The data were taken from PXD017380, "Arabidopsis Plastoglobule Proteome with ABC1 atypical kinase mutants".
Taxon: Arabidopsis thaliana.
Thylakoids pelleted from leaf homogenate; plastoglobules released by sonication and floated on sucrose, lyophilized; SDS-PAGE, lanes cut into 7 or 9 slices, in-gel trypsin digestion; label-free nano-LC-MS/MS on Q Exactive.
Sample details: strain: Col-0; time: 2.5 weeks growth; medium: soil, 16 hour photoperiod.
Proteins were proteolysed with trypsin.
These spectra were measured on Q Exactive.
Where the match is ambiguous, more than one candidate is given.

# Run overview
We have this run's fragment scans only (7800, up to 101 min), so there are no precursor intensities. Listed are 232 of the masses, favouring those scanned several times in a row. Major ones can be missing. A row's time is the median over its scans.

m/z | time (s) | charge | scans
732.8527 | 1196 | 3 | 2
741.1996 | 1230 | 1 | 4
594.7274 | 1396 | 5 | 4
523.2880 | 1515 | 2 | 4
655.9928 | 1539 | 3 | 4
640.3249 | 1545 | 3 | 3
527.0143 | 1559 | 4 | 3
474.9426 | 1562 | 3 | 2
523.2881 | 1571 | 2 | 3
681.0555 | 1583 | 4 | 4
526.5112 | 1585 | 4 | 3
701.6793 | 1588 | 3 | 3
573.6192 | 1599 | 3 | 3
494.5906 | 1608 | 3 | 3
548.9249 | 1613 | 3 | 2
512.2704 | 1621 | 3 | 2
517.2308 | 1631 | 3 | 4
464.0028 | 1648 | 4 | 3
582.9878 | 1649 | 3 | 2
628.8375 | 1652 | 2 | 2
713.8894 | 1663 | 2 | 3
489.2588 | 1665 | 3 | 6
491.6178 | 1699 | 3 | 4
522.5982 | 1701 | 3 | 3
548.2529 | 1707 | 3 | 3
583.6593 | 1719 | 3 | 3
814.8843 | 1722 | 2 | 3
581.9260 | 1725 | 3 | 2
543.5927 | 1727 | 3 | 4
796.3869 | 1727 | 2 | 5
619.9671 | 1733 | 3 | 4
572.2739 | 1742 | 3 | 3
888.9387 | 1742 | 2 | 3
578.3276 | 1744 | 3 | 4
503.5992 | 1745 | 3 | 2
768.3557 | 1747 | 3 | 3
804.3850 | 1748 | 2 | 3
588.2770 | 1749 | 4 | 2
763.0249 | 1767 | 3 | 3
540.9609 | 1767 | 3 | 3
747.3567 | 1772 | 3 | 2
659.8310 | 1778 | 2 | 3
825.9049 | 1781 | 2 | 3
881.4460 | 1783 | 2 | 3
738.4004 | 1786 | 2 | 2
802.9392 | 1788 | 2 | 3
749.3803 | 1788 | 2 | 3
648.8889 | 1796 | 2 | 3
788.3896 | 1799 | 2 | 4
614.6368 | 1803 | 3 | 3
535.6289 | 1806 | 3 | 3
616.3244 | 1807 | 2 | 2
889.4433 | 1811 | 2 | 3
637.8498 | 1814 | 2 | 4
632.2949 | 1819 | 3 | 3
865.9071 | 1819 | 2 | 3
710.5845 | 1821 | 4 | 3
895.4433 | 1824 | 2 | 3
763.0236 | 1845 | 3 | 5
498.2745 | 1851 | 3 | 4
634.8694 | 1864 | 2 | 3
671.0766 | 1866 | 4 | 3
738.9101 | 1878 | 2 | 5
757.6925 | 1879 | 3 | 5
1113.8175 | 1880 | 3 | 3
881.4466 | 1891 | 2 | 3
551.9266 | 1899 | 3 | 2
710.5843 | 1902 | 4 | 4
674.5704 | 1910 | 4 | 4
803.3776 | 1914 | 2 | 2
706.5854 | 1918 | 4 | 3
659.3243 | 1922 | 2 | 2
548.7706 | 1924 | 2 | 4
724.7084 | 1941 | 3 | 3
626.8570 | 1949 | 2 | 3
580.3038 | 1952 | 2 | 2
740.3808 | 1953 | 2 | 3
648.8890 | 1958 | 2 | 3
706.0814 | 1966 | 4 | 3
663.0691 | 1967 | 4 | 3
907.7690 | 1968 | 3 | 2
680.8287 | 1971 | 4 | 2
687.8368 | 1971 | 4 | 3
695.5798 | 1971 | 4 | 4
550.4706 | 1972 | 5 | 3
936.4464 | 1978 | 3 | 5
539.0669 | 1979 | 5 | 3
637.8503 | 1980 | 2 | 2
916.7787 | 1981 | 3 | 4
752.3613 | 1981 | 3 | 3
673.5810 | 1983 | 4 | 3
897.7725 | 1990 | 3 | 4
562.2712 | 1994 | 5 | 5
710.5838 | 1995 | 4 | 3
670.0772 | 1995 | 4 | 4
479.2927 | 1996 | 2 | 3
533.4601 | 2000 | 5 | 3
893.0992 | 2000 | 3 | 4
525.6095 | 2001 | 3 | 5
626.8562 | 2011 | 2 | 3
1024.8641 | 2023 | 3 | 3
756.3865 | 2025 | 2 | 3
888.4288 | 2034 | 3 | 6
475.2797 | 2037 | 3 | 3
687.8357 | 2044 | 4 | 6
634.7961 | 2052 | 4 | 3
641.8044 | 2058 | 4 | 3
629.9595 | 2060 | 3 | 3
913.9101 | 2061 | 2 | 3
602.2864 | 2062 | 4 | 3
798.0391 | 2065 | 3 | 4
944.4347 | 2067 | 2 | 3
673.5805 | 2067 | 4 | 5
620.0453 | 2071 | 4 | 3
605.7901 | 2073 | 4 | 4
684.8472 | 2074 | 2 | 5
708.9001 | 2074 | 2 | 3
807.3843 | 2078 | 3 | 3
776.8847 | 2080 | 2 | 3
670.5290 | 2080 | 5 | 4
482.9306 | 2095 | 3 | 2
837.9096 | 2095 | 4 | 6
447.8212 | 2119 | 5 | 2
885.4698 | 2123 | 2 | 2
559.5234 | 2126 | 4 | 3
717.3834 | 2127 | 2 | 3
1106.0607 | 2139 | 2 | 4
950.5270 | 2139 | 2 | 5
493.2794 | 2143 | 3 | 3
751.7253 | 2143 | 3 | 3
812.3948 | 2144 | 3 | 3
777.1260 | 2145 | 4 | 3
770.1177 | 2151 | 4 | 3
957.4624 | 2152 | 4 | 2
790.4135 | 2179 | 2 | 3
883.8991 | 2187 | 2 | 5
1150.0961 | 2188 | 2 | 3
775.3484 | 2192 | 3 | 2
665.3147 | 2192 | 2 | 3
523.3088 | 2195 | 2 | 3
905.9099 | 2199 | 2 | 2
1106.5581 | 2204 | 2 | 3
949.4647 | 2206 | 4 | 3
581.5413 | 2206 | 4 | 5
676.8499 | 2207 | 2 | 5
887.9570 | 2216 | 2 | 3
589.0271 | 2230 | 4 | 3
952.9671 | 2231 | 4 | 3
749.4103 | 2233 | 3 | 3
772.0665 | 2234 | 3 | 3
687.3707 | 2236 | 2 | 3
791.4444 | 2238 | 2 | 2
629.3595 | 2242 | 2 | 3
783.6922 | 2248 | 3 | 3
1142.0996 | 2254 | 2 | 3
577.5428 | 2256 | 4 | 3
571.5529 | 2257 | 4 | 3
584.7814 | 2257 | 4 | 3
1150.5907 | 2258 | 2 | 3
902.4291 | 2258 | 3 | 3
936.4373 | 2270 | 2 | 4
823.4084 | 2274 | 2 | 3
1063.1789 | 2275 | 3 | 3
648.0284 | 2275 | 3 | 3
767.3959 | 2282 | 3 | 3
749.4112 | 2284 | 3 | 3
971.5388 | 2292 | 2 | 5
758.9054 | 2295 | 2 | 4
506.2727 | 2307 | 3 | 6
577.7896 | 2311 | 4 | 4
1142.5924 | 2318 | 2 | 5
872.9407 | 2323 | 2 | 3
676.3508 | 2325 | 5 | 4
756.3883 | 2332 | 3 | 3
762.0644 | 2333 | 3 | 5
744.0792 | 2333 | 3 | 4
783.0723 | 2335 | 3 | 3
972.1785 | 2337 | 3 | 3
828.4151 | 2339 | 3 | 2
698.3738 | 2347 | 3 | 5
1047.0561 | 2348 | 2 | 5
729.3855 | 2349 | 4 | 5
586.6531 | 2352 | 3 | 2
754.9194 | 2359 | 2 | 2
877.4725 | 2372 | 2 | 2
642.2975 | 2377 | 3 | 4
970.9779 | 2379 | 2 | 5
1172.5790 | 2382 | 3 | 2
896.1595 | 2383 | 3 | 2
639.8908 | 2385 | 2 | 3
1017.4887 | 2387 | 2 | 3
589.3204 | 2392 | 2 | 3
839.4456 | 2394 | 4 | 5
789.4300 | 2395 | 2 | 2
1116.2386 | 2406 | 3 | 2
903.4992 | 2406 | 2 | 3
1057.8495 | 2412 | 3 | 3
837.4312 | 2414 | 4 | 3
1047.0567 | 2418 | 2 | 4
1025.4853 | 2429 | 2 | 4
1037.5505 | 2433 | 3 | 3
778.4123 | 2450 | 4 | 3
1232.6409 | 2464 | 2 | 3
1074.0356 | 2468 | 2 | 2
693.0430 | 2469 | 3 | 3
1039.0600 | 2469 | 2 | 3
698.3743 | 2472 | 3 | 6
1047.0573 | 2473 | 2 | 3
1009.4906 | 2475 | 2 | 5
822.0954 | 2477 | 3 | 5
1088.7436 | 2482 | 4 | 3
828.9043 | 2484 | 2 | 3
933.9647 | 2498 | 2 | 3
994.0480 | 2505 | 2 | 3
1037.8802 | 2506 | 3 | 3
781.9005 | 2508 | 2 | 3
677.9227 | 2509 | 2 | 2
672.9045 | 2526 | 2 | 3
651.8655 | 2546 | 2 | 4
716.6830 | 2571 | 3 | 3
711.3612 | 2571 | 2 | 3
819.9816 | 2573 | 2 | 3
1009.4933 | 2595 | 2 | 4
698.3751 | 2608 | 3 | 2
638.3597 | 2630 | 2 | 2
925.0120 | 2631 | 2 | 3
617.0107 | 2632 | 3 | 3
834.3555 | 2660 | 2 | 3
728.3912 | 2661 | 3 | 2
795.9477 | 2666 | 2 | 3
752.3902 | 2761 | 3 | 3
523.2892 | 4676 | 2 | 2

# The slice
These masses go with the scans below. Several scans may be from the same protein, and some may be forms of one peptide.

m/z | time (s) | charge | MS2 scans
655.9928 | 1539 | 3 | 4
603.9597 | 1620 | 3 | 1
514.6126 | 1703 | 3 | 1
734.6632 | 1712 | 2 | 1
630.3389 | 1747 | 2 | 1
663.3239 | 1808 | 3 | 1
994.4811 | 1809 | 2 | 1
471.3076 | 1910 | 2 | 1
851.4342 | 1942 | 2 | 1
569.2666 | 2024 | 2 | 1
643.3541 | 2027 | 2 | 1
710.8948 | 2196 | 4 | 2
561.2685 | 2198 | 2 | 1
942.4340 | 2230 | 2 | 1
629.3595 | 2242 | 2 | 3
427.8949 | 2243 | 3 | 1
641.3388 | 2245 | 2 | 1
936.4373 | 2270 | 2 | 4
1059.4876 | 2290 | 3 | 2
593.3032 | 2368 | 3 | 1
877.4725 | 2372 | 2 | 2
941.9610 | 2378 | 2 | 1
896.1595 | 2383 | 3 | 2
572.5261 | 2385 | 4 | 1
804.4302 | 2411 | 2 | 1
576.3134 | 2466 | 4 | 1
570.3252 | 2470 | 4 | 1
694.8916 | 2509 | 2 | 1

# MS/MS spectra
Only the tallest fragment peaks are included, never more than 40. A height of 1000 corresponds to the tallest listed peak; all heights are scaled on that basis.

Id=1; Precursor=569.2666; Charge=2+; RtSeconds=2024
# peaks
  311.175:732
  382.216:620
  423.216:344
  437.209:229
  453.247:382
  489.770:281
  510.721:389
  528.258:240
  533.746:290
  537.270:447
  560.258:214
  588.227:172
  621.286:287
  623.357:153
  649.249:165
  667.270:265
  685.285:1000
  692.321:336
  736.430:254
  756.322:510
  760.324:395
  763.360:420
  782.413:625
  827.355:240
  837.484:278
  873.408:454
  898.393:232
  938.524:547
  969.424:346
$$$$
Top hit: APAAAAPEGLM(ox)V + an aluminium ion in place of three protons (+23.958 Da) (site open) (0.90)
From: Chaperonin 60 subunit alpha 1, chloroplastic (CPN60A1, P21238)
Marked peaks: y5 588.23 | y6 685.29 | y7 756.32 | y8 827.36 | y9 898.39 | y10 969.42 | b4 311.18 | b5 382.22 | b6 453.25 | b9 760.32 | b10 873.41 | y6-CH4SO 621.29 | y6-H2O 667.27 | y7-CH4SO 692.32 | y8-CH4SO 763.36 | precursor-CH4SO++ 537.27 | precursor-H2O++ 560.26

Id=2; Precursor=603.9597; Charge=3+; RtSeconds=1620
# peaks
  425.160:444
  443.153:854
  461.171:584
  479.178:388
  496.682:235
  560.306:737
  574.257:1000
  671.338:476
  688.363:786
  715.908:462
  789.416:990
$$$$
Top hit: EM(ox)TTIVGDGTTQEAVNK (0.90)
From: Chaperonin 60 subunit beta 2, chloroplastic (CPN60B2, Q9LJE4)
Marked peaks: y5 560.31 | y6 688.36 | y7 789.42 | b4 479.18 | y6-NH3 671.34 | b4-H2O 461.17 | b5-H2O 574.26

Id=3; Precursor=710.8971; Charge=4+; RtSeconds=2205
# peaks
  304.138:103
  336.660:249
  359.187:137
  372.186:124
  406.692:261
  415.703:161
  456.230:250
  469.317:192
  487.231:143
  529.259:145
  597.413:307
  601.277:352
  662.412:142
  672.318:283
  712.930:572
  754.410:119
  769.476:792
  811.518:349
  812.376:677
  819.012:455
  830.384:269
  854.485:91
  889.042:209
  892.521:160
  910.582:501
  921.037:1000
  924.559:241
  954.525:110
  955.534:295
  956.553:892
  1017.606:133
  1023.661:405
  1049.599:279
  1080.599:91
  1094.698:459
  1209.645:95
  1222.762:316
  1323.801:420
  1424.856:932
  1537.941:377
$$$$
Top hit: C(pam)ALQNAASVAGM(ox)VLTTQAIVVDKPKPK (0.70) / something else (0.30)
From: Chaperonin 60 subunit alpha 1, chloroplastic (CPN60A1, P21238), if the peptide is right
Marked peaks: y4 469.32 | y5 597.41 | y7 811.52 | y8 910.58 | y9 1023.66 | y10 1094.70 | y11 1222.76 | y12 1323.80 | y12++ 662.41 | y13 1424.86 | y13++ 712.93 | y14 1537.94 | y14++ 769.48 | y15++ 819.01 | y16++ 892.52 | y17++ 921.04 | y18++ 956.55 | y20++ 1049.60 | b4 487.23 | b5 601.28 | b6 672.32 | b8 830.38 | y17-CH4SO++ 889.04 | y18-CH4SO++ 924.56 | y20-CH4SO++ 1017.61 | b8-H2O 812.38

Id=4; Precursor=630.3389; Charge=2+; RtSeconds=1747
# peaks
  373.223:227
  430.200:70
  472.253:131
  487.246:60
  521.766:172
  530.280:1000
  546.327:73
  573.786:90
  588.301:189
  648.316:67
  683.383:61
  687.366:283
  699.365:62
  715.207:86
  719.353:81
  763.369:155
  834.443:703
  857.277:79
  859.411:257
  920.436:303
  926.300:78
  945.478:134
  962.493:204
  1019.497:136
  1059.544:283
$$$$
Top hit: ISPQFVTNPEK (0.99)
From: Chaperonin 60 subunit alpha 1, chloroplastic (CPN60A1, P21238)
Marked peaks: y4 487.25 | y5 588.30 | y6 687.37 | y7 834.44 | y8 962.49 | y9 1059.54 | y9++ 530.28 | y10++ 573.79 | y8-NH3 945.48 | y9-NH3++ 521.77 | internal PQFV 472.25

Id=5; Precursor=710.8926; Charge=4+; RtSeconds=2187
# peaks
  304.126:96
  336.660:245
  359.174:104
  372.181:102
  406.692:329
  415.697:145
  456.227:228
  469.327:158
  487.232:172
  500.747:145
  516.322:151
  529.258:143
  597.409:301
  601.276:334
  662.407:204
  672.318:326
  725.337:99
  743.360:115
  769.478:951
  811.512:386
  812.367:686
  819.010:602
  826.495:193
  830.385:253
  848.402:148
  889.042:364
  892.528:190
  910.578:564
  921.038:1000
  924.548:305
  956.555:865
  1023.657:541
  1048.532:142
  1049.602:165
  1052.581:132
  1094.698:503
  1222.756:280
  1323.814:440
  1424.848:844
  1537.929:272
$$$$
Top hit: C(pam)ALQNAASVAGM(ox)VLTTQAIVVDKPKPK (0.70) / something else (0.30)
From: Chaperonin 60 subunit alpha 1, chloroplastic (CPN60A1, P21238), if the peptide is right
Marked peaks: y5 597.41 | y7 811.51 | y8 910.58 | y9 1023.66 | y10 1094.70 | y11 1222.76 | y12 1323.81 | y12++ 662.41 | y13 1424.85 | y14 1537.93 | y14++ 769.48 | y15++ 819.01 | y16++ 892.53 | y17++ 921.04 | y18++ 956.56 | y20++ 1049.60 | b3 359.17 | b4 487.23 | b5 601.28 | b6 672.32 | b7 743.36 | b8 830.39 | y17-CH4SO++ 889.04 | b7-H2O 725.34 | b8-H2O 812.37

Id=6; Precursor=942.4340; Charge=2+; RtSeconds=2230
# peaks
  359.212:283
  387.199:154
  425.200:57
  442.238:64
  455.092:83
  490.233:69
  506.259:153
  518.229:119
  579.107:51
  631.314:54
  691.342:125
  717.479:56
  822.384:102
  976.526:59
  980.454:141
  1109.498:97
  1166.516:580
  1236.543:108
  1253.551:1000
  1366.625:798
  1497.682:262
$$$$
Top hit: SDALMLSGESAMGQFPDK (0.99)
From: Plastidial pyruvate kinase 1, chloroplastic (PKP1, Q9LIK0)
Marked peaks: y4 506.26 | y6 691.34 | y7 822.38 | y9 980.45 | y10 1109.50 | y11 1166.52 | y12 1253.55 | y13 1366.63 | y14 1497.68 | b5 518.23 | b6 631.31 | a5 490.23

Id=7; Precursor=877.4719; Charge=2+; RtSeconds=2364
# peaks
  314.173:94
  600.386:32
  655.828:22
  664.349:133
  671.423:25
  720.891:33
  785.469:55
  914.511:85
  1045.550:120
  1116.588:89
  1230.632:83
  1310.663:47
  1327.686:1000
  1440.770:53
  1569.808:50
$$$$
Top hit: AIELPNAMENAGAALIR (0.99)
From: Chaperonin 60 subunit alpha 1, chloroplastic (CPN60A1, P21238)
Marked peaks: y6 600.39 | y7 671.42 | y8 785.47 | y9 914.51 | y10 1045.55 | y11 1116.59 | y12 1230.63 | y13 1327.69 | y13++ 664.35 | y14 1440.77 | y14++ 720.89 | y15 1569.81 | b3 314.17 | y13-NH3 1310.66 | y13-NH3++ 655.83

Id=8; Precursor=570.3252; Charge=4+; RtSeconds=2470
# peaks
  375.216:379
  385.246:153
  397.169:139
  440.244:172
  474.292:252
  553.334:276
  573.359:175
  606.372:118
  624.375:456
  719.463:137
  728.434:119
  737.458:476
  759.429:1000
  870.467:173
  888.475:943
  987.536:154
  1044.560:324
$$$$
Top hit: ALLSPAALIAQNAGVEGEVVVEK (0.90)
From: Chaperonin 60 subunit alpha 1, chloroplastic (CPN60A1, P21238)
Marked peaks: y4 474.29 | y5 573.36 | y7 759.43 | y8 888.48 | y9 987.54 | y10 1044.56 | b4 385.25 | b6 553.33 | b7 624.38 | b8 737.46 | y8-H2O 870.47 | b7-H2O 606.37

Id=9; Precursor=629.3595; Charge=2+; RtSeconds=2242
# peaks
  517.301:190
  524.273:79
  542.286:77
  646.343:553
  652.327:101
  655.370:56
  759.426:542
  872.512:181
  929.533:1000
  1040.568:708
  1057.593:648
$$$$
Top hit: TVQGLIEELQK (0.99)
From: Chaperonin 60 subunit alpha 1, chloroplastic (CPN60A1, P21238)
Marked peaks: y4 517.30 | y5 646.34 | y6 759.43 | y7 872.51 | y8 929.53 | y9 1057.59 | y9-NH3 1040.57

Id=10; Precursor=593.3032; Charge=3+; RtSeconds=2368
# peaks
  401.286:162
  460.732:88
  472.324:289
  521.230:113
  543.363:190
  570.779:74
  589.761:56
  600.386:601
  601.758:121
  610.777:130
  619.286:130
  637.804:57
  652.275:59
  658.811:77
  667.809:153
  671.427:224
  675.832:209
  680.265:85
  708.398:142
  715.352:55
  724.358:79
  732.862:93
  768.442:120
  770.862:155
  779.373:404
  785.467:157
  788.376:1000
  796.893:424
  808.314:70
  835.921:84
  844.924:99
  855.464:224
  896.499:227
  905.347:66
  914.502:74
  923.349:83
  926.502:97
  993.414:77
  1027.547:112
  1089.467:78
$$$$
Compared with scan 7, this peptide measures about 23.96 Da heavier. Recurring here: scan 7's y6, y7 and y8. Moved by the same mass, divided by the ion's charge: that scan's y14++ to 732.86.
Top hit: AIELPNAMENAGAALIR with an aluminium ion in place of three protons (+23.958 Da); the site is not settled (0.90)
From: Chaperonin 60 subunit alpha 1, chloroplastic (CPN60A1, P21238)
Marked peaks: y3 401.29 | y4 472.32 | y5 543.36 | y6 600.39 | y7 671.43 | y8 785.47 | y11++ 570.78 | y14++ 732.86 | b9 993.41 | y8-NH3 768.44 | y9-H2O++ 460.73 | y12-NH3++ 619.29 | y13-NH3++ 667.81 | y14-NH3++ 724.36 | y15-H2O++ 788.38 | y16-H2O++ 844.92 | b10-H2O 1089.47

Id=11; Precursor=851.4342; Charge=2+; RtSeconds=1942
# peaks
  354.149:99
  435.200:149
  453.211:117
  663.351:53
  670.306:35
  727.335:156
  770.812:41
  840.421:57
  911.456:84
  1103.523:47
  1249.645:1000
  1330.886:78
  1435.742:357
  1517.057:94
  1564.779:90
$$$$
Top hit: HESVPLQAIGSSFSDK (0.99)
From: Plastidial pyruvate kinase 1, chloroplastic (PKP1, Q9LIK0)
Marked peaks: y6 670.31 | y7 727.34 | y8 840.42 | y9 911.46 | y12 1249.65 | y14 1435.74 | y15 1564.78 | b4 453.21 | b6 663.35 | b4-H2O 435.20

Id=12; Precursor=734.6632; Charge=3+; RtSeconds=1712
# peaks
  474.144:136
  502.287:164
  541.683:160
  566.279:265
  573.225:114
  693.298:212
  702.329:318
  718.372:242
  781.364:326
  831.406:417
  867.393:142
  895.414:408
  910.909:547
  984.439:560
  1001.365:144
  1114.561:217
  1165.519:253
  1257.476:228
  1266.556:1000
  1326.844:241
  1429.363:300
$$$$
Top hit: unknown

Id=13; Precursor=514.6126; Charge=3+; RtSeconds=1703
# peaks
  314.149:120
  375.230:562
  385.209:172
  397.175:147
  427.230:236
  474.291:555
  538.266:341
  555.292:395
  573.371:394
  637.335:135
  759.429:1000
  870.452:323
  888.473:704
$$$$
Against scan 8, the neutral mass is about 736.46 Da lighter. The peaks in common include that scan's y4, y5, y7 and y8.
Top hit: IAQNAGVEGEVVVEK (0.99)
From: Chaperonin 60 subunit alpha 1, chloroplastic (CPN60A1, P21238)
Marked peaks: y3 375.23 | y4 474.29 | y5 573.37 | y7 759.43 | y8 888.47 | b4 427.23 | b6 555.29 | y8-H2O 870.45 | b6-NH3 538.27 | b7-NH3 637.34 | internal AQN 314.15 | internal GEVV 385.21

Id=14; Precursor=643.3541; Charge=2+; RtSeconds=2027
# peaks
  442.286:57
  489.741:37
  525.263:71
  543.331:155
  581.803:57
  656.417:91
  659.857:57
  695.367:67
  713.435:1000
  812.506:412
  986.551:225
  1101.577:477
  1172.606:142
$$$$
Top hit: LADC(pam)VGLTLGPR (0.90)
From: Chaperonin 60 subunit alpha 1, chloroplastic (CPN60A1, P21238)
Marked peaks: y4 442.29 | y5 543.33 | y6 656.42 | y7 713.44 | y8 812.51 | y9 986.55 | y10 1101.58 | y11 1172.61

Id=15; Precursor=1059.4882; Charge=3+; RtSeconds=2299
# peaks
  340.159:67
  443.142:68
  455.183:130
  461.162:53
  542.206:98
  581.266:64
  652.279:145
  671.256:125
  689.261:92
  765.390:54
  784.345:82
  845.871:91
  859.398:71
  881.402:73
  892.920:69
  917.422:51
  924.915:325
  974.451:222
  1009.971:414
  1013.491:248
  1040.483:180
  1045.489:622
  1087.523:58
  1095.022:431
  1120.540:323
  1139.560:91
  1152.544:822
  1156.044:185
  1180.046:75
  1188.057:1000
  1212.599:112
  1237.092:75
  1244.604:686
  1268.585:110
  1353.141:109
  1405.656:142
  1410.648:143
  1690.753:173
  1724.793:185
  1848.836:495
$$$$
Top hit: EVEDSELADVAAVSAGNNHEVGSMIAEAM(ox)SK (0.95) / EVEDSELADVAAVSAGNNHEVGSM(ox)IAEAMSK (0.05)
Positional isomers that this scan does not fully resolve.
From: Chaperonin 60 subunit beta 2, chloroplastic (CPN60B2, Q9LJE4)
Marked peaks (first sequence): y5 581.27 | y7 765.39 | y10 1040.48 | y11 1139.56 | y12 1268.59 | y13 1405.66 | y16 1690.75 | y16++ 845.87 | y17++ 881.40 | y18 1848.84 | y18++ 924.92 | y19++ 974.45 | y20++ 1009.97 | y21++ 1045.49 | y22++ 1095.02 | y23++ 1152.54 | y24++ 1188.06 | y25++ 1244.60 | b6 689.26 | y18-CH4SO++ 892.92 | y21-CH4SO++ 1013.49 | y23-CH4SO++ 1120.54 | y25-CH4SO++ 1212.60 | b4-H2O 455.18 | b5-H2O 542.21 | b6-H2O 671.26 | b7-H2O 784.35

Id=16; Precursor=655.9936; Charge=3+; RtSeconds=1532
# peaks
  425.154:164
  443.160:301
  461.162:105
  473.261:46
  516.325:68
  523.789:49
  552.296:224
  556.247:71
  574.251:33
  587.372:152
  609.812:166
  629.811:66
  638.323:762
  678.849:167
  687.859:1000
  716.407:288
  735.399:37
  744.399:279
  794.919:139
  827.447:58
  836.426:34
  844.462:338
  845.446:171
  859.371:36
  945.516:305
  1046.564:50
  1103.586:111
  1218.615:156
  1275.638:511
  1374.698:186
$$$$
Against scan 2, the neutral mass is about 156.10 Da heavier. Moved by the same mass: that scan's y5 to 716.41 (y6 here), y6 to 844.46 (y7 here), y7 to 945.52 (y8 here).
Top hit: EM(ox)TTIVGDGTTQEAVNKR (0.99)
From: Chaperonin 60 subunit beta 2, chloroplastic (CPN60B2, Q9LJE4)
Marked peaks: y4 516.33 | y5 587.37 | y6 716.41 | y7 844.46 | y8 945.52 | y8++ 473.26 | y9 1046.56 | y9++ 523.79 | y10 1103.59 | y10++ 552.30 | y11 1218.62 | y11++ 609.81 | y12 1275.64 | y12++ 638.32 | y13 1374.70 | y13++ 687.86 | y14++ 744.40 | y15++ 794.92 | y16++ 845.45 | y7-NH3 827.45 | y12-NH3++ 629.81 | y13-H2O++ 678.85 | y14-H2O++ 735.40 | b5-H2O 574.25

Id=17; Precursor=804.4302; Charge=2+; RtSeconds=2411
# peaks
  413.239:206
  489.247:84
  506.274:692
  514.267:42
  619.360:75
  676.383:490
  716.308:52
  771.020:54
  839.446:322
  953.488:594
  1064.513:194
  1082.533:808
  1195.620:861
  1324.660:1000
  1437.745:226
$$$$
Top hit: AVIELENYGLPFSR (0.99)
From: Succinate dehydrogenase [ubiquinone] flavoprotein subunit 1, mitochondrial (SDH1-1, O82663) (or a close relative)
Marked peaks: y4 506.27 | y5 619.36 | y6 676.38 | y7 839.45 | y8 953.49 | y9 1082.53 | y10 1195.62 | y11 1324.66 | y12 1437.75 | b4 413.24 | y4-NH3 489.25 | y9-H2O 1064.51

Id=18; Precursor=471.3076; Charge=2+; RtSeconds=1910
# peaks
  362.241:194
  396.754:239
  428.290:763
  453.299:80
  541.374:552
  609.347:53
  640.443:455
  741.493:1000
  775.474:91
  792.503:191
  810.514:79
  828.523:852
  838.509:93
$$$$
Top hit: LSTVIPAIK (0.99)
From: Chaperonin 60 subunit alpha 1, chloroplastic (CPN60A1, P21238)
Marked peaks: y4 428.29 | y5 541.37 | y6 640.44 | y7 741.49 | y8 828.52 | y7-H2O++ 362.24 | y8-H2O 810.51

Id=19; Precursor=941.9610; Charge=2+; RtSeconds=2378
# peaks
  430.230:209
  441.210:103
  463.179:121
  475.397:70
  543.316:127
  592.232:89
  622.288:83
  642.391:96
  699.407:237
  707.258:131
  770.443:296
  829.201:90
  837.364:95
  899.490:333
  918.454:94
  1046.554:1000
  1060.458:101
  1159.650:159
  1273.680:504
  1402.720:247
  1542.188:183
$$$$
Top hit: TDTYENLFEAGVIDPAK (0.99)
From: Chaperonin 60 subunit alpha 1, chloroplastic (CPN60A1, P21238)
Marked peaks: y4 430.23 | y5 543.32 | y6 642.39 | y7 699.41 | y8 770.44 | y9 899.49 | y10 1046.55 | y11 1159.65 | y12 1273.68 | y13 1402.72 | b7 837.36 | b4-H2O 463.18 | b5-H2O 592.23 | b6-NH3 707.26

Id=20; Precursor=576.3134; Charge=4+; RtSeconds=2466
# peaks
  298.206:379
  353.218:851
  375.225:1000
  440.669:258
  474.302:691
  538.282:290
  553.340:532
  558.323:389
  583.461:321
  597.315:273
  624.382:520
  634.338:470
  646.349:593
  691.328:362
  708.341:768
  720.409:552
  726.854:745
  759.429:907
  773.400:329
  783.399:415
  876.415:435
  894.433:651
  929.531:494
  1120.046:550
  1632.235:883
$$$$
Top hit: ALLSPAALIAQNAGVEGEVVVEK and an aluminium ion in place of three protons (+23.958 Da), position not fixed by the fragments (0.40) / something else (0.60)
From: Chaperonin 60 subunit alpha 1, chloroplastic (CPN60A1, P21238), if the peptide is right
Marked peaks: y3 375.23 | y4 474.30 | y7 759.43 | y13++ 691.33 | y14++ 726.85 | y15++ 783.40 | b6 553.34 | b7 624.38 | y8-H2O 894.43 | internal PAAL 353.22

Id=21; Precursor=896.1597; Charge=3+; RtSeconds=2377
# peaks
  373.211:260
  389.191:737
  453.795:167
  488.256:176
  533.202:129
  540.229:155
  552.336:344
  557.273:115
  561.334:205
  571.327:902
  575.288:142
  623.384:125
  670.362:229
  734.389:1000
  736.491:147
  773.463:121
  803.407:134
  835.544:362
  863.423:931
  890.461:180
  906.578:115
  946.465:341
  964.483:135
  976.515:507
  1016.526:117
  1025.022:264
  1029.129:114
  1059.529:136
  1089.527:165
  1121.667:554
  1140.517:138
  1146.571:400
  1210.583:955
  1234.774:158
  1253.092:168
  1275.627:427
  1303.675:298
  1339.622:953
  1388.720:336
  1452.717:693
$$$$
Top hit: ALNKPVIVASQLLESM(ox)IEYPTPTR (0.90)
From: Plastidial pyruvate kinase 1, chloroplastic (PKP1, Q9LIK0)
Marked peaks: y5 571.33 | y6 734.39 | y7 863.42 | y8 976.52 | y10 1210.58 | y11 1339.62 | y12 1452.72 | b6 623.38 | b8 835.54 | b9 906.58 | b9++ 453.80 | b11 1121.67 | b11++ 561.33 | b12 1234.77 | y11-CH4SO 1275.63 | y12-CH4SO 1388.72 | b11-H2O++ 552.34 | b15-H2O++ 773.46

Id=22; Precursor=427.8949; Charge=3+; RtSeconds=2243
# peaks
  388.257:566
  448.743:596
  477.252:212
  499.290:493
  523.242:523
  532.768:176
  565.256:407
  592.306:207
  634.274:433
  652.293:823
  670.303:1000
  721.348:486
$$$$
Top hit: TVQGLIEELQK with an aluminium ion in place of three protons (+23.958 Da) (unlocalised) (0.90)
From: Chaperonin 60 subunit alpha 1, chloroplastic (CPN60A1, P21238)
Marked peaks: y3 388.26 | y5 670.30 | y7++ 448.74 | y8++ 477.25 | b5 499.29 | y5-H2O 652.29 | y9-NH3++ 532.77

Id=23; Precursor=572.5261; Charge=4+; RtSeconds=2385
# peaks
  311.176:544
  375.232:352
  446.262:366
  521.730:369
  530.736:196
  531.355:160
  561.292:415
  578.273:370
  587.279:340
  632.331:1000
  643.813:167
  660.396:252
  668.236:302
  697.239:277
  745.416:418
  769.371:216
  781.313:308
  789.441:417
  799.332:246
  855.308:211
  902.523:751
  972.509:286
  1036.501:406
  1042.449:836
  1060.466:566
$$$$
Top hit: not identified

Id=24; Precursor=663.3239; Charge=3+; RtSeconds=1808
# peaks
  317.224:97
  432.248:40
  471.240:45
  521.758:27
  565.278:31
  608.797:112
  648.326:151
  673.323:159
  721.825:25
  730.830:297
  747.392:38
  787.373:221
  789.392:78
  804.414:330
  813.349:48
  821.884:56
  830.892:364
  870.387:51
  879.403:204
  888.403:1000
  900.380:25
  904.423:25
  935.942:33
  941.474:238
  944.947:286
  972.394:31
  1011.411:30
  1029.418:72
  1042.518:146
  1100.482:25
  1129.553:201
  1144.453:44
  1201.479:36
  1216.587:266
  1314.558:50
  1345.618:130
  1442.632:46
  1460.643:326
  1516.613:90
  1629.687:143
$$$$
Top hit: VLDSLDESSTHGVSEDGLK (0.99)
From: Protein LIKE EARLY STARVATION, chloroplastic (LESV, Q5EAH9)
Marked peaks: y3 317.22 | y4 432.25 | y6 648.33 | y7 747.39 | y8 804.41 | y9 941.47 | y9++ 471.24 | y10 1042.52 | y10++ 521.76 | y11 1129.55 | y11++ 565.28 | y12 1216.59 | y12++ 608.80 | y13 1345.62 | y13++ 673.32 | y14 1460.64 | y14++ 730.83 | y15++ 787.37 | y16++ 830.89 | y17++ 888.40 | y18++ 944.95 | y14-H2O++ 721.83 | y16-H2O++ 821.88 | y17-H2O++ 879.40 | y18-H2O++ 935.94

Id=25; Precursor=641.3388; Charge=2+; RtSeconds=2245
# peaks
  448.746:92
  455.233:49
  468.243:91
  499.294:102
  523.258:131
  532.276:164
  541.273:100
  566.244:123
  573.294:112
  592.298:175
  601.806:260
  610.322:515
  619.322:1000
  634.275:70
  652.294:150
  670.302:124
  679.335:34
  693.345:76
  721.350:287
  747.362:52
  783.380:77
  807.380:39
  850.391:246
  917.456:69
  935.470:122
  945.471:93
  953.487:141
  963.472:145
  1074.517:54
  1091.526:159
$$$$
Top hit: TVQGLIEELQK, carrying an aluminium ion in place of three protons (+23.958 Da) at an undetermined site (0.40) / something else (0.60)
From: Chaperonin 60 subunit alpha 1, chloroplastic (CPN60A1, P21238), if the peptide is right
Marked peaks: y5 670.30 | y6 783.38 | y8 953.49 | y9++ 541.27 | b5 499.29 | y5-H2O 652.29 | y8-H2O 935.47 | y8-H2O++ 468.24 | y9-H2O++ 532.28 | b7-H2O 747.36

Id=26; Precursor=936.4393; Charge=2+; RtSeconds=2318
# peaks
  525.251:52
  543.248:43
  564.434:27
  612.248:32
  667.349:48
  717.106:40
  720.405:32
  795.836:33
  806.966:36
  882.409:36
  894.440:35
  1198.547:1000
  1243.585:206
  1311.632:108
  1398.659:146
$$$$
Top hit: SADSLSIPYESMLSSER (0.60) / something else (0.40)
From: Protein LIKE EARLY STARVATION, chloroplastic (LESV, Q5EAH9), if the peptide is right
Marked peaks: y10 1198.55 | y11 1311.63 | y12 1398.66 | b6-H2O 543.25

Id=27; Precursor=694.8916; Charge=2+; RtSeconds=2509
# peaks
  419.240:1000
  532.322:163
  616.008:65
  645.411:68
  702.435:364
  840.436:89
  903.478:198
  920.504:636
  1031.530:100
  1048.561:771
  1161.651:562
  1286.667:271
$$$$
Top hit: LNLQW(diox)GLIPFR (0.90)
From: Plastidial pyruvate kinase 1, chloroplastic (PKP1, Q9LIK0)
Marked peaks: y3 419.24 | y4 532.32 | y5 645.41 | y6 702.44 | y7 920.50 | y8 1048.56 | y9 1161.65 | y7-NH3 903.48 | y8-NH3 1031.53 | b7-NH3 840.44

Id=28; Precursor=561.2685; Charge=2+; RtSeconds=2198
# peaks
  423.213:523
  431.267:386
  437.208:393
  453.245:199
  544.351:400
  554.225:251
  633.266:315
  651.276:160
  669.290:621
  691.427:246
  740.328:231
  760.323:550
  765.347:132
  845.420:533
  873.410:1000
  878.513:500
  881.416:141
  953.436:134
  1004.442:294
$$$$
Compared with scan 1, the neutral mass is about 16.00 Da lighter. The peaks in common include scan 1's b6, b9 and b10. Moved by the same mass: that scan's y6 to 669.29, y7 to 740.33, y10 to 953.44.
Top hit: APAAAAPEGLMV with an aluminium ion in place of three protons (+23.958 Da); the site is not settled (0.90)
From: Chaperonin 60 subunit alpha 1, chloroplastic (CPN60A1, P21238)
Marked peaks: y6 669.29 | y7 740.33 | y10 953.44 | b6 453.25 | b9 760.32 | b10 873.41 | b11 1004.44 | y5-H2O 554.23 | y6-H2O 651.28

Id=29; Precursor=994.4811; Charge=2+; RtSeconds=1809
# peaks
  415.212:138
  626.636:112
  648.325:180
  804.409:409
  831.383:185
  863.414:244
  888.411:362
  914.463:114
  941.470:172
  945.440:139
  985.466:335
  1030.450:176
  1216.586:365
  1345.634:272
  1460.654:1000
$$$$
The same neutral mass as scan 24, in a different charge state and at about the same time. Recurring here: scan 24's y6, y8, y9, y12, y13, y14 and y17++.
Top hit: VLDSLDESSTHGVSEDGLK (0.90)
From: Protein LIKE EARLY STARVATION, chloroplastic (LESV, Q5EAH9)
Marked peaks: y6 648.33 | y8 804.41 | y9 941.47 | y12 1216.59 | y13 1345.63 | y14 1460.65 | y17++ 888.41 | b4 415.21 | precursor-H2O++ 985.47

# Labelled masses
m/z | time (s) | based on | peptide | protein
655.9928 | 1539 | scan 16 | EM(ox)TTIVGDGTTQEAVNKR | CPN60B2
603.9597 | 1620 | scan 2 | EM(ox)TTIVGDGTTQEAVNK | CPN60B2
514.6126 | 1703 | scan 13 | IAQNAGVEGEVVVEK | CPN60A1
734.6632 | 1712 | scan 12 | not assigned | -
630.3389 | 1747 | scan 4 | ISPQFVTNPEK | CPN60A1
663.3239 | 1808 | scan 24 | VLDSLDESSTHGVSEDGLK | LESV
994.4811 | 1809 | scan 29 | VLDSLDESSTHGVSEDGLK | LESV
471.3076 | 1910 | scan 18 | LSTVIPAIK | CPN60A1
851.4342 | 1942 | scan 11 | HESVPLQAIGSSFSDK | PKP1
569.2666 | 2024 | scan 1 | APAAAAPEGLM(ox)V and an aluminium ion in place of three protons (+23.958 Da), position not fixed by the fragments | CPN60A1
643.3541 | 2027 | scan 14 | LADC(pam)VGLTLGPR | CPN60A1
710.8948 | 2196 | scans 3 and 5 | C(pam)ALQNAASVAGM(ox)VLTTQAIVVDKPKPK (uncertain) | CPN60A1, if the peptide is right
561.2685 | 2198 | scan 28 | APAAAAPEGLMV with an aluminium ion in place of three protons (+23.958 Da); the site is not settled | CPN60A1
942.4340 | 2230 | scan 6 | SDALMLSGESAMGQFPDK | PKP1
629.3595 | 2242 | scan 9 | TVQGLIEELQK | CPN60A1
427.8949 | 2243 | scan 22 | TVQGLIEELQK with an aluminium ion in place of three protons (+23.958 Da); the site is not settled | CPN60A1
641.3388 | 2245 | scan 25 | TVQGLIEELQK plus an aluminium ion in place of three protons (+23.958 Da), site not determined (only a guess) | CPN60A1, if the peptide is right
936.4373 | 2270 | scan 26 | SADSLSIPYESMLSSER (uncertain) | LESV, if the peptide is right
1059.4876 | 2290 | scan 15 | EVEDSELADVAAVSAGNNHEVGSMIAEAM(ox)SK (site uncertain) | CPN60B2
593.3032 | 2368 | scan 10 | AIELPNAMENAGAALIR, carrying an aluminium ion in place of three protons (+23.958 Da) at an undetermined site | CPN60A1
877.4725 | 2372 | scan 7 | AIELPNAMENAGAALIR | CPN60A1
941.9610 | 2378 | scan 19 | TDTYENLFEAGVIDPAK | CPN60A1
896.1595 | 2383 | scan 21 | ALNKPVIVASQLLESM(ox)IEYPTPTR | PKP1
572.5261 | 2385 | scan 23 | not assigned | -
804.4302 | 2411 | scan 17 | AVIELENYGLPFSR | SDH1-1 (or a close relative)
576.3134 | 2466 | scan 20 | ALLSPAALIAQNAGVEGEVVVEK plus an aluminium ion in place of three protons (+23.958 Da), site not determined (only a guess) | CPN60A1, if the peptide is right
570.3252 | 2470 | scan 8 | ALLSPAALIAQNAGVEGEVVVEK | CPN60A1
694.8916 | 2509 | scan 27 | LNLQW(diox)GLIPFR | PKP1

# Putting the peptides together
- Scans 1, 4, 7, 8, 9, 10, 13, 14, 18, 19, 22 and 28: 9 peptides of Chaperonin 60 subunit alpha 1, chloroplastic (CPN60A1, P21238). These scans cover residues 68-79, 103-119, 167-177, 244-254, 466-474, 492-514, 528-544 and 575-586 of its 586 residues. Scans 3, 5, 20 and 25 may belong here too.
- Scans 2, 15 and 16: 3 peptides of Chaperonin 60 subunit beta 2, chloroplastic (CPN60B2, Q9LJE4). These scans cover residues 188-218 and 378-395 of its 596 residues.
- Scans 6, 11, 21 and 27: 4 peptides of Plastidial pyruvate kinase 1, chloroplastic (PKP1, Q9LIK0). These scans cover residues 393-416, 430-447, 469-484 and 540-550 of its 596 residues.